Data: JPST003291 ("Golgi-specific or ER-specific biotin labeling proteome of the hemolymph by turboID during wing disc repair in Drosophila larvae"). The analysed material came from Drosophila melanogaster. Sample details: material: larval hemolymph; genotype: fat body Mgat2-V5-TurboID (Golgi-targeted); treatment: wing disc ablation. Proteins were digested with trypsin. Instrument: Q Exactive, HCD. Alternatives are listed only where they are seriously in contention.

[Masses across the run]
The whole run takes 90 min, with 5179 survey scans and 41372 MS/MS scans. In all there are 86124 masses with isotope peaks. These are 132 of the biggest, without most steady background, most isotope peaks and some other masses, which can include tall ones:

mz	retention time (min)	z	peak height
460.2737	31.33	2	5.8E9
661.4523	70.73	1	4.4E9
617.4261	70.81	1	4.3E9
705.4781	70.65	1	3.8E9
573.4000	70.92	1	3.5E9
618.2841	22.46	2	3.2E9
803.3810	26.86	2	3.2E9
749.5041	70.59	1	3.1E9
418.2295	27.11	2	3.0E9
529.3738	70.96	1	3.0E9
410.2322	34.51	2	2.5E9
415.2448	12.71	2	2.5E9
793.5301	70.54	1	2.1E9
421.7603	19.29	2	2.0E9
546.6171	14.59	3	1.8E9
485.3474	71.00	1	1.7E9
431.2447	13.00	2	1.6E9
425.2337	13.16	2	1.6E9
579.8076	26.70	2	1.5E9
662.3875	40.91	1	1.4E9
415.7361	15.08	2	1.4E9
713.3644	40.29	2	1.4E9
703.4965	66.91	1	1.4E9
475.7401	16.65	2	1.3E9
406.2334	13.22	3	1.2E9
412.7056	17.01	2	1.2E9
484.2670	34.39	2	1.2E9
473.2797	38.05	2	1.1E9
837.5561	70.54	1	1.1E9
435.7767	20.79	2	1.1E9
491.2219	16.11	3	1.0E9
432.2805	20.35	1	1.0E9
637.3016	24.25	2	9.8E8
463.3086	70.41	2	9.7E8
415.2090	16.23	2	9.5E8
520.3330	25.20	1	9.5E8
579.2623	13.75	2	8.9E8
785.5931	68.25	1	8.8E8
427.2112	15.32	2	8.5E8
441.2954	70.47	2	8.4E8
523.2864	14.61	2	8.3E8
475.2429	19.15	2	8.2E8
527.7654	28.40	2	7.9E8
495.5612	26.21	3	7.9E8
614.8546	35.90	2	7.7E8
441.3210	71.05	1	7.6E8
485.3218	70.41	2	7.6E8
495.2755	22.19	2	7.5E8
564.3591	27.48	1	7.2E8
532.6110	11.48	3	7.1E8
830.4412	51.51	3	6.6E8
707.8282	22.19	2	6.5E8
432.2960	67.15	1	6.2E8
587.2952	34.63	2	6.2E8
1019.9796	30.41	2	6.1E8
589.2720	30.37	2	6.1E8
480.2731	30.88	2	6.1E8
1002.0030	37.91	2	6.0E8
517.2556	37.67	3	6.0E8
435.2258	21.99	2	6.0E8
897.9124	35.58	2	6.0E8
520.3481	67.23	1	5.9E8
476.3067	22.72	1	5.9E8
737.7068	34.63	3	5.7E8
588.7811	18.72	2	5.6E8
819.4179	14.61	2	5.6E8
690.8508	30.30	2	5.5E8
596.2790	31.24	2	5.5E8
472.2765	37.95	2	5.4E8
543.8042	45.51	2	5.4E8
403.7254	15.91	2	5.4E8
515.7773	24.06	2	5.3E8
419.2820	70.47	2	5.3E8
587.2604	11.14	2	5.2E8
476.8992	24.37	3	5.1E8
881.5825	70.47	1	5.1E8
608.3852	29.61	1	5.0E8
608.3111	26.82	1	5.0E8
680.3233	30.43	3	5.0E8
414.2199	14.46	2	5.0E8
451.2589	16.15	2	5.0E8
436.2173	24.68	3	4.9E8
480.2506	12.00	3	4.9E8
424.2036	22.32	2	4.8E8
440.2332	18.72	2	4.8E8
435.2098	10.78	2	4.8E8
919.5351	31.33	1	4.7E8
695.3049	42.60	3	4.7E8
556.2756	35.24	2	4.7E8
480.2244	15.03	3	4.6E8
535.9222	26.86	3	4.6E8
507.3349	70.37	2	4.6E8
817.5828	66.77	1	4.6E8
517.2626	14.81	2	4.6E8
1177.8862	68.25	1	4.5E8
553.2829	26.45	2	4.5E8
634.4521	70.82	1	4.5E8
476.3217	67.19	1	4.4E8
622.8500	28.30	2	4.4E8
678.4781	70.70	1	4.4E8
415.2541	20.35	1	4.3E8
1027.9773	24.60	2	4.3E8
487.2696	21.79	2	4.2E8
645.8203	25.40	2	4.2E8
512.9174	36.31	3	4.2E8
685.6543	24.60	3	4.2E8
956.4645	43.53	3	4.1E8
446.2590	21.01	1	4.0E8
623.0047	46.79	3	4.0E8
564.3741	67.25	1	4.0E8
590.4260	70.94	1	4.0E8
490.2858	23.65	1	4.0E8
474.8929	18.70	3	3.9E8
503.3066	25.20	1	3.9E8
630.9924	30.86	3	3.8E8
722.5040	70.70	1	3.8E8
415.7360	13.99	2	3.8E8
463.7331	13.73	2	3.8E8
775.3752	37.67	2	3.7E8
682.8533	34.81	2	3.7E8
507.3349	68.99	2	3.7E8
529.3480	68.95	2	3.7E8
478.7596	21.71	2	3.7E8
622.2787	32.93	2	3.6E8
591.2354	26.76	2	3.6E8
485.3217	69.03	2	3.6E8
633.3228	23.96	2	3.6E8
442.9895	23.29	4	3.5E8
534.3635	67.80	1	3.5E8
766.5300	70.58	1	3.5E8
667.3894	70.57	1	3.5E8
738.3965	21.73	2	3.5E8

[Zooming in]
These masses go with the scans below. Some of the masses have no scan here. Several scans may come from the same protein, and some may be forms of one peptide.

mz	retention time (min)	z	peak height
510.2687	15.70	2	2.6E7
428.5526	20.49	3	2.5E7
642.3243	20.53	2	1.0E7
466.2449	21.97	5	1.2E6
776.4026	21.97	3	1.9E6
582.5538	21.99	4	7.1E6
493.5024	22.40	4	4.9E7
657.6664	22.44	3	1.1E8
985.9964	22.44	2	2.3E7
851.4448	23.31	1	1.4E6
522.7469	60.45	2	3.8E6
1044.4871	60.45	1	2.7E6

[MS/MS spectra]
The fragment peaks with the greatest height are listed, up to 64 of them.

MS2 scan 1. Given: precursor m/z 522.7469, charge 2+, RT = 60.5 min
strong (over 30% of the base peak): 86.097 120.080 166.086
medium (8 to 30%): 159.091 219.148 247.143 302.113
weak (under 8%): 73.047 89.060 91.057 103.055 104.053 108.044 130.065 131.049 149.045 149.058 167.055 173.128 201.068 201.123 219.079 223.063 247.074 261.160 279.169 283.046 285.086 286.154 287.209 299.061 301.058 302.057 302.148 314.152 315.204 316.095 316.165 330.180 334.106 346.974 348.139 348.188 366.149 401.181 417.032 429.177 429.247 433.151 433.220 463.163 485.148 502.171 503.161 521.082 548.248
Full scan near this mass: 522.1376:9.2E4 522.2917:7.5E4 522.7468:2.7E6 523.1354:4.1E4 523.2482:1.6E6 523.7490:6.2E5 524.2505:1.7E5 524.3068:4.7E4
Likeliest peptide: FVWDMSLF 95%
Protein: Larval serum protein 1 beta chain (Lsp1beta, P11996)
Annotation:
immonium L/I: 86.097
immonium M: 104.053
immonium F: 120.080
immonium W: 159.091
y1: 166.086
internal SL-CO: 173.128
internal MS-H2O: 201.068
internal SL: 201.123
internal MS: 219.079
a2: 219.148
internal DM: 247.074
b2: 247.143
y2-H2O: 261.160
y2: 279.169
internal VW: 286.154
internal WD: 302.113
internal DMS-H2O: 316.095
internal DMS: 334.106
y3-H2O: 348.188
internal VWD: 401.181
internal WDM: 433.151
b3: 433.220
b4: 548.248

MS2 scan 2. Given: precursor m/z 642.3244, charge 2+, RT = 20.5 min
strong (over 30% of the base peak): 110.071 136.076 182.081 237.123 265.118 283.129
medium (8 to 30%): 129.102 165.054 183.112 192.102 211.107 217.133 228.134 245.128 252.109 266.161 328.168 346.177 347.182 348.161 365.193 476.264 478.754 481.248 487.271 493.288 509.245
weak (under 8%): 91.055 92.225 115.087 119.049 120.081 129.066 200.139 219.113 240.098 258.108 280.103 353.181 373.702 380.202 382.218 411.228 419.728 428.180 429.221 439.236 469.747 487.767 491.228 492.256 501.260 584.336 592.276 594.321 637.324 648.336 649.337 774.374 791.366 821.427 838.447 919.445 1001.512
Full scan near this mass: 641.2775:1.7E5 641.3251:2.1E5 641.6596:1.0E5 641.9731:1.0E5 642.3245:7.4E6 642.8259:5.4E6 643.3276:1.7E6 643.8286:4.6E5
Likeliest peptide: LNHKPFTYTY 99%
Protein: Larval serum protein 1 beta chain (Lsp1beta, P11996)
Annotation:
immonium H: 110.071
immonium F: 120.081
immonium Y: 136.076
y1: 182.081
a2: 200.139
b2-NH3: 211.107
internal PF-CO: 217.133
b2: 228.134
internal PF: 245.128
internal NH: 252.109
y2-H2O: 265.118
internal HK: 266.161
y2: 283.129
internal PFT: 346.177
b3-H2O: 347.182
b3-NH3: 348.161
b3: 365.193
internal NHK: 380.202
b7 2+: 419.728
y3-H2O: 428.180
b4-NH3: 476.264
b8-H2O 2+: 492.256
b4: 493.288
b8 2+: 501.260
y6: 791.366
b7-NH3: 821.427
b7: 838.447
y7: 919.445
b8: 1001.512

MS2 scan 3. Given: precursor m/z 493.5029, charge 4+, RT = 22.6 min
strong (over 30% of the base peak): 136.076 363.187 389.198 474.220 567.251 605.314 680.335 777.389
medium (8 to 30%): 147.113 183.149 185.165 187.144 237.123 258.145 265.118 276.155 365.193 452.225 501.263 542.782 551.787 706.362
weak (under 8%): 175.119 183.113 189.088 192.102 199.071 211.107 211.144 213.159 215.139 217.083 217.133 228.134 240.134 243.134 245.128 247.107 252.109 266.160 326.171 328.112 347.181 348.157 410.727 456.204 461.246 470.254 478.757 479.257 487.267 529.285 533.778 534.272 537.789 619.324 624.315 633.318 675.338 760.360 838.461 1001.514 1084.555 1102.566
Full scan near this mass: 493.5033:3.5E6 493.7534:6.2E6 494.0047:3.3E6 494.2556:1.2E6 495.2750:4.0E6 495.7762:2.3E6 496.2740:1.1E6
Relative to scan 2, this peptide measures about 687.35 Da heavier. Shared peaks include that scan's b2, b3, b7, b8 and b8 2+.
Likeliest peptide: LNHKPFTYTYTIESEK 99%
Protein: Larval serum protein 1 beta chain (Lsp1beta, P11996)
Annotation:
immonium Y: 136.076
y1: 147.113
internal TI-CO: 187.144
internal ES-CO: 189.088
internal ES-H2O: 199.071
b2-NH3: 211.107
internal TI: 215.139
internal ES: 217.083
internal PF-CO: 217.133
b2: 228.134
internal TY-CO: 237.123
internal IE: 243.134
internal PF: 245.128
internal TY-H2O: 247.107
internal NH: 252.109
y2-H2O: 258.145
internal TY: 265.118
internal HK: 266.160
y2: 276.155
b3-H2O: 347.181
y3: 363.187
b3: 365.193
b7-H2O 2+: 410.727
y4-H2O: 474.220
b8 2+: 501.263
b9-H2O 2+: 542.782
b9 2+: 551.787
y5: 605.314
b10-H2O 2+: 624.315
b10 2+: 633.318
y6: 706.362
b7: 838.461
b8: 1001.514
b9-H2O: 1084.555
b9: 1102.566

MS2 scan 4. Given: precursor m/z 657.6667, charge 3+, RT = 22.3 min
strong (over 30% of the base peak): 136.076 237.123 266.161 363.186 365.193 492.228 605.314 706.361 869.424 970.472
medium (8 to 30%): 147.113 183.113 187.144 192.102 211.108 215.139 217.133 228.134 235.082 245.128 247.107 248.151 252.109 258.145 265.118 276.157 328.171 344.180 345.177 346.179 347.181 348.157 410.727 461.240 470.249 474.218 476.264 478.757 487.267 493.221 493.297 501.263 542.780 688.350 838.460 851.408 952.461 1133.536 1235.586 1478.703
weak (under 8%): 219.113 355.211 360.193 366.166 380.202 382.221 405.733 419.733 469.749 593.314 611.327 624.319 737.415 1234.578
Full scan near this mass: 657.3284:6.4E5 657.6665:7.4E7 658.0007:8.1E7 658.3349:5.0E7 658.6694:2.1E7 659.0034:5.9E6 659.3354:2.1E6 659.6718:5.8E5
Same neutral mass as scan 3, in a different charge state and at about the same time. Shared peaks include that scan's b3, b7, b8 2+, y1, y2, y3, y5 and y6.
Likeliest peptide: LNHKPFTYTYTIESEK 99%
Protein: Larval serum protein 1 beta chain (Lsp1beta, P11996)
Annotation:
immonium Y: 136.076
y1: 147.113
internal TI-CO: 187.144
b2-NH3: 211.108
internal TI: 215.139
internal PF-CO: 217.133
b2: 228.134
internal TY-CO: 237.123
internal PF: 245.128
internal TY-H2O: 247.107
internal NH: 252.109
y2-H2O: 258.145
internal TY: 265.118
internal HK: 266.161
y2: 276.157
internal TIE: 344.180
y3-H2O: 345.177
b3-H2O: 347.181
internal TYT-H2O: 348.157
y3: 363.186
b3: 365.193
internal TYT: 366.166
internal NHK: 380.202
b7-H2O 2+: 410.727
b7 2+: 419.733
y4-H2O: 474.218
b4-NH3: 476.264
y4: 492.228
b8 2+: 501.263
b9-H2O 2+: 542.780
y5: 605.314
b10-H2O 2+: 624.319
y6-H2O: 688.350
y6: 706.361
b6: 737.415
b7: 838.460
y7-H2O: 851.408
y7: 869.424
y8-H2O: 952.461
y8: 970.472
y9: 1133.536
y10: 1234.578
y10 isotope: 1235.586
y12: 1478.703

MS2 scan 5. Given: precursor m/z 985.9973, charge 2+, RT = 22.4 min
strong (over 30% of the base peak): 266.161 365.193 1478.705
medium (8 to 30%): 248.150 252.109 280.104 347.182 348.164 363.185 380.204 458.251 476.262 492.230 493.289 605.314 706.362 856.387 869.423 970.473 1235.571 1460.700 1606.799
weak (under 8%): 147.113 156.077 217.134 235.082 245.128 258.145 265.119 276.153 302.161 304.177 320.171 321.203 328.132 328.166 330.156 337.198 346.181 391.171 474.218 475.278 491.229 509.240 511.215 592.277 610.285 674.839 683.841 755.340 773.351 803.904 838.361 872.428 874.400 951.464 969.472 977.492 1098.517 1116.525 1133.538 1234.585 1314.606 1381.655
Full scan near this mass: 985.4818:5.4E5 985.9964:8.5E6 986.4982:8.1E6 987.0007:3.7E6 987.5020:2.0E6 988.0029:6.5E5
The same neutral mass as scan 4, at another charge and at about the same time. The peaks in common include that scan's y4, y5, y6, y7, y8, y9, y10 and y12.
Likeliest peptide: LNHKPFTYTYTIESEK 99%
Protein: Larval serum protein 1 beta chain (Lsp1beta, P11996)
Annotation:
y1: 147.113
internal PF-CO: 217.134
internal PF: 245.128
internal NH: 252.109
y2-H2O: 258.145
internal TY: 265.119
internal HK: 266.161
y2: 276.153
a3: 337.198
b3-H2O: 347.182
b3-NH3: 348.164
y3: 363.185
b3: 365.193
internal NHK: 380.204
y4-H2O: 474.218
b4-H2O: 475.278
b4-NH3: 476.262
y4: 492.230
b4: 493.289
internal PFTY: 509.240
y5: 605.314
internal PFTYT: 610.285
b11-H2O 2+: 674.839
b11 2+: 683.841
y6: 706.362
internal PFTYTY: 773.351
y13 2+: 803.904
y7: 869.423
y14 2+: 872.428
y8: 970.473
precursor-NH3 2+: 977.492
y9: 1133.538
y10: 1234.585
y11: 1381.655
y12-H2O: 1460.700
y12: 1478.705
y13: 1606.799

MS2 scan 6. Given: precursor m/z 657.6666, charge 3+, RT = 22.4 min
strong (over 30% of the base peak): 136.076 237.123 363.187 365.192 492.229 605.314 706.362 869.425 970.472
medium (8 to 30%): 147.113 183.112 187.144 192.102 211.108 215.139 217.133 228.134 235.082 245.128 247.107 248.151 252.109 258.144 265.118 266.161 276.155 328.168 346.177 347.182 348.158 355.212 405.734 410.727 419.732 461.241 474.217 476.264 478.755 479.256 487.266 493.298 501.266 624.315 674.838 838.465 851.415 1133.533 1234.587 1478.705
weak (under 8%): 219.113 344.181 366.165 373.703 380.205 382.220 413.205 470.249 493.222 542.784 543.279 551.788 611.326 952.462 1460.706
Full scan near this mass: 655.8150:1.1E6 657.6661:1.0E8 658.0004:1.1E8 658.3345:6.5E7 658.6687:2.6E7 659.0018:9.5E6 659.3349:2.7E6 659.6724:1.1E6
Same precursor as scan 4 and at about the same time. Recurring here: that scan's y4, y5, y6, y7, y8, y9, y10 and y12.
Likeliest peptide: LNHKPFTYTYTIESEK 99%
Protein: Larval serum protein 1 beta chain (Lsp1beta, P11996)
Annotation:
immonium Y: 136.076
y1: 147.113
internal TI-CO: 187.144
b2-NH3: 211.108
internal TI: 215.139
internal PF-CO: 217.133
b2: 228.134
internal TY-CO: 237.123
internal PF: 245.128
internal TY-H2O: 247.107
internal NH: 252.109
y2-H2O: 258.144
internal TY: 265.118
internal HK: 266.161
y2: 276.155
internal PFT-H2O: 328.168
internal TIE: 344.181
internal PFT: 346.177
b3-H2O: 347.182
internal TYT-H2O: 348.158
y3: 363.187
b3: 365.192
internal TYT: 366.165
internal NHK: 380.205
b7-H2O 2+: 410.727
b7 2+: 419.732
y4-H2O: 474.217
b4-NH3: 476.264
y4: 492.229
b8 2+: 501.266
b9-H2O 2+: 542.784
b9-NH3 2+: 543.279
b9 2+: 551.788
y5: 605.314
b10-H2O 2+: 624.315
b11-H2O 2+: 674.838
y6: 706.362
y7-H2O: 851.415
y7: 869.425
y8-H2O: 952.462
y8: 970.472
y9: 1133.533
y10: 1234.587
y12-H2O: 1460.706
y12: 1478.705

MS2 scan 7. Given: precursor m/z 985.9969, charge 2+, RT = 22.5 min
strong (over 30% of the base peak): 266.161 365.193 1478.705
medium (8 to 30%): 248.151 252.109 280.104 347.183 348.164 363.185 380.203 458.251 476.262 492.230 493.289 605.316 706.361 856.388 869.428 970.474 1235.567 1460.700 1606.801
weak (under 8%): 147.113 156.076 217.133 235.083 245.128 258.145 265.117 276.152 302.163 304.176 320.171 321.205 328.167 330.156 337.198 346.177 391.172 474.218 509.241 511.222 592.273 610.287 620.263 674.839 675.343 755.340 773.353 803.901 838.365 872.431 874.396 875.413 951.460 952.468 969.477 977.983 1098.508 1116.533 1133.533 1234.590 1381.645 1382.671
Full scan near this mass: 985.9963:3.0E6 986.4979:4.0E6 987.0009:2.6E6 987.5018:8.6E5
Same precursor as scan 5 and at about the same time. Shared peaks include that scan's y8, y9, y10, y11, y12, y13, y13 2+ and y14 2+.
Likeliest peptide: LNHKPFTYTYTIESEK 99%
Protein: Larval serum protein 1 beta chain (Lsp1beta, P11996)
Annotation:
y1: 147.113
internal PF-CO: 217.133
internal PF: 245.128
internal NH: 252.109
y2-H2O: 258.145
internal TY: 265.117
internal HK: 266.161
y2: 276.152
internal PFT-H2O: 328.167
a3: 337.198
internal PFT: 346.177
b3-H2O: 347.183
b3-NH3: 348.164
y3: 363.185
b3: 365.193
internal NHK: 380.203
y4-H2O: 474.218
b4-NH3: 476.262
y4: 492.230
b4: 493.289
internal PFTY: 509.241
y5: 605.316
internal PFTYT: 610.287
b11-H2O 2+: 674.839
b11-H2O 2+ isotope: 675.343
y6: 706.361
internal PFTYTY: 773.353
y13 2+: 803.901
y7: 869.428
y14 2+: 872.431
y8-H2O: 952.468
y8: 970.474
y9: 1133.533
y10: 1234.590
y11: 1381.645
y12-H2O: 1460.700
y12: 1478.705
y13: 1606.801

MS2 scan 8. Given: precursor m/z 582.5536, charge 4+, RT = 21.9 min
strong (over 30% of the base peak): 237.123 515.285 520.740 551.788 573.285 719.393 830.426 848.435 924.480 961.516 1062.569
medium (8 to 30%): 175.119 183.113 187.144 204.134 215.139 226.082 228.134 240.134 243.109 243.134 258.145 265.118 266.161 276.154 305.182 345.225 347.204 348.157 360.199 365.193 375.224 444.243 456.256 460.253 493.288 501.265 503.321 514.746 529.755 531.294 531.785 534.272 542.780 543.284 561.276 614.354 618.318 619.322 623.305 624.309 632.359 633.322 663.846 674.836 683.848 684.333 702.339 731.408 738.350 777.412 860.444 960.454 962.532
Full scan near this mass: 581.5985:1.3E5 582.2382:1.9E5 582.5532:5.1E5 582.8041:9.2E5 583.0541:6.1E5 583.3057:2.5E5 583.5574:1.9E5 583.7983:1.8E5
Relative to scan 3, the neutral mass is about 356.20 Da heavier. Recurring here: that scan's b2, b3, b8 2+, b9 2+, b10 2+ and y2. Shifted by that mass: that scan's y1 to 503.321 (y4 here), y3 to 719.393 (y6 here), y5 to 961.516 (y8 here), y6 to 1062.569 (y9 here).
Likeliest peptide: LNHKPFTYTYTIESEKVEK 99%
Protein: Larval serum protein 1 beta chain (Lsp1beta, P11996)
Annotation:
internal TI-CO: 187.144
internal TI: 215.139
b2: 228.134
internal TY-CO: 237.123
internal IE: 243.134
y2-H2O: 258.145
internal TY: 265.118
internal HK: 266.161
y2: 276.154
y6 2+: 360.199
b3: 365.193
y3: 375.224
internal SEKV: 444.243
b4: 493.288
b8 2+: 501.265
y4: 503.321
y9 2+: 531.785
b9-H2O 2+: 542.780
b9-NH3 2+: 543.284
b9 2+: 551.788
y5-H2O: 614.354
b10-H2O 2+: 624.309
y5: 632.359
b10 2+: 633.322
y11 2+: 663.846
b11-H2O 2+: 674.836
b11 2+: 683.848
y6: 719.393
y7-H2O: 830.426
y7: 848.435
y8: 961.516
y9: 1062.569

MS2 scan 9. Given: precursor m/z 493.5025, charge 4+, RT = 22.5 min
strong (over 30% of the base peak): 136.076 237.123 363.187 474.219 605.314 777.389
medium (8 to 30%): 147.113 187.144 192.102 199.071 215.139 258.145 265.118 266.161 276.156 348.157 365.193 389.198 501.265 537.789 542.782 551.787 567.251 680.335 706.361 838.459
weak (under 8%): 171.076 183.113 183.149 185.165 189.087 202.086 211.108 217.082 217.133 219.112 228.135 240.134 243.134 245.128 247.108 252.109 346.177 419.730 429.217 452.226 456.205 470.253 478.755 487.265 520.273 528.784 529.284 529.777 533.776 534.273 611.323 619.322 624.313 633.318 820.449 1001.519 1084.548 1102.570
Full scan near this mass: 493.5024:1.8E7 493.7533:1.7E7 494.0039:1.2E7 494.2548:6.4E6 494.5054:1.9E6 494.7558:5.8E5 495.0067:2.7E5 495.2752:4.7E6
Same neutral mass as scan 5, at another charge and at about the same time. Recurring here: that scan's b3, y1, y2, y3, y5 and y6.
Likeliest peptide: LNHKPFTYTYTIESEK 99%
Protein: Larval serum protein 1 beta chain (Lsp1beta, P11996)
Annotation:
immonium Y: 136.076
y1: 147.113
internal TI-CO: 187.144
internal ES-CO: 189.087
internal ES-H2O: 199.071
b2-NH3: 211.108
internal TI: 215.139
internal ES: 217.082
internal PF-CO: 217.133
b2: 228.135
internal TY-CO: 237.123
internal IE: 243.134
internal PF: 245.128
internal TY-H2O: 247.108
internal NH: 252.109
y2-H2O: 258.145
internal TY: 265.118
internal HK: 266.161
y2: 276.156
internal PFT: 346.177
y3: 363.187
b3: 365.193
b7 2+: 419.730
y4-H2O: 474.219
b8 2+: 501.265
b9-H2O 2+: 542.782
b9 2+: 551.787
y5: 605.314
b10-H2O 2+: 624.313
b10 2+: 633.318
y6: 706.361
b7-H2O: 820.449
b7: 838.459
b8: 1001.519
b9-H2O: 1084.548
b9: 1102.570

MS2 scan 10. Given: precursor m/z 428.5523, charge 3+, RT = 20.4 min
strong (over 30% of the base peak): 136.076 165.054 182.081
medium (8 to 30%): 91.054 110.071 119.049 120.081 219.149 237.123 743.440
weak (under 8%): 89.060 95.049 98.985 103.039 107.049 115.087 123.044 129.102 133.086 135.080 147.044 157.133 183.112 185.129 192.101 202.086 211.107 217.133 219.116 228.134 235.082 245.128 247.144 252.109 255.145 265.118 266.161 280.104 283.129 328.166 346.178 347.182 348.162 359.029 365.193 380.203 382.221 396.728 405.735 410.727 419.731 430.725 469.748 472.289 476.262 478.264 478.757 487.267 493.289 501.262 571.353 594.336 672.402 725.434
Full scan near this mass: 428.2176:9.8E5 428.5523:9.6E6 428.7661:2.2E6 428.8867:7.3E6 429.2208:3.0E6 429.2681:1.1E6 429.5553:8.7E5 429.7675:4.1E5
The same neutral mass as scan 2, in a different charge state and at about the same time. Shared peaks include that scan's b2, b3, b4, b7 2+, b8 2+, y1 and y2.
Likeliest peptide: LNHKPFTYTY 99%
Protein: Larval serum protein 1 beta chain (Lsp1beta, P11996)
Annotation:
immonium H: 110.071
immonium F: 120.081
immonium Y: 136.076
y1: 182.081
b2-NH3: 211.107
internal PF-CO: 217.133
b2: 228.134
internal PF: 245.128
b4 2+: 247.144
internal NH: 252.109
y2-H2O: 265.118
internal HK: 266.161
y2: 283.129
internal PFT-H2O: 328.166
internal PFT: 346.178
b3-H2O: 347.182
b3: 365.193
internal NHK: 380.203
b7-H2O 2+: 410.727
b7 2+: 419.731
b4-NH3: 476.262
b4: 493.289
b8 2+: 501.262

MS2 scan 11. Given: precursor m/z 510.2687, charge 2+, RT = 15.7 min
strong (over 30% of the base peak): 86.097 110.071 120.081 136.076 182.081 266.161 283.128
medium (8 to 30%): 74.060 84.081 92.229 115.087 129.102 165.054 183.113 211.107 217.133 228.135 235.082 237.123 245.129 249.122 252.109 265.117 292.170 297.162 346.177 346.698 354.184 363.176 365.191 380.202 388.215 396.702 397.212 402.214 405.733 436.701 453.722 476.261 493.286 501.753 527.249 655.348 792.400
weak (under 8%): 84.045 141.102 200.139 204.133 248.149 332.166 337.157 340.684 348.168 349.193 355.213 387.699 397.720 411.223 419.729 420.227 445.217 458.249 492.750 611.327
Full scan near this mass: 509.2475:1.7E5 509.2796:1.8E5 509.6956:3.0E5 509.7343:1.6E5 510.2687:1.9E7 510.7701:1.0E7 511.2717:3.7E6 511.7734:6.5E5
Relative to scan 2, the neutral mass is about 264.11 Da lighter. The peaks in common include scan 2's b2, b3, b4, b7 2+, y1 and y2. Moved by the same mass: that scan's y6 to 527.249 (y4 here), y7 to 655.348 (y5 here).
Likeliest peptide: LNHKPFTY 99%
Protein: Larval serum protein 1 beta chain (Lsp1beta, P11996)
Annotation:
immonium T: 74.060
immonium K-NH3: 84.081
immonium L/I: 86.097
immonium H: 110.071
immonium F: 120.081
immonium Y: 136.076
y1: 182.081
a2: 200.139
b2-NH3: 211.107
internal PF-CO: 217.133
b2: 228.135
internal PF: 245.129
internal FT: 249.122
internal NH: 252.109
y2-H2O: 265.117
internal HK: 266.161
y2: 283.128
internal PFT: 346.177
b3-NH3: 348.168
b3: 365.191
internal NHK: 380.202
y6-H2O 2+: 387.699
y6 2+: 396.702
b7-NH3 2+: 411.223
b7 2+: 419.729
b7 2+ isotope: 420.227
y7-NH3 2+: 445.217
y7 2+: 453.722
b4-NH3: 476.261
b4: 493.286
precursor-NH3 2+: 501.753
y4: 527.249
y5: 655.348
y6: 792.400

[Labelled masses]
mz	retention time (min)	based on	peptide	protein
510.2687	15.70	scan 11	LNHKPFTY	Lsp1beta
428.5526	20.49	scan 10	LNHKPFTYTY	Lsp1beta
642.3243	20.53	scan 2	LNHKPFTYTY	Lsp1beta
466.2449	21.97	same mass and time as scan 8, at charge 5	LNHKPFTYTYTIESEKVEK	Lsp1beta
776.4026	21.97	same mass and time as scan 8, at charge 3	LNHKPFTYTYTIESEKVEK	Lsp1beta
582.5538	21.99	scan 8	LNHKPFTYTYTIESEKVEK	Lsp1beta
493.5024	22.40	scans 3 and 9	LNHKPFTYTYTIESEK	Lsp1beta
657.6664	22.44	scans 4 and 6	LNHKPFTYTYTIESEK	Lsp1beta
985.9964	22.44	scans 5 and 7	LNHKPFTYTYTIESEK	Lsp1beta
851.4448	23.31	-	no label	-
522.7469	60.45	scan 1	FVWDMSLF	Lsp1beta
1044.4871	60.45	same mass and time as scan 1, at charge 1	FVWDMSLF	Lsp1beta

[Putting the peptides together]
- Scans 1, 2, 3, 4, 5, 6, 7, 8, 9, 10 and 11: 5 peptides of Larval serum protein 1 beta chain (Lsp1beta, P11996). These scans cover residues 552-559 and 565-583 of its 789 residues.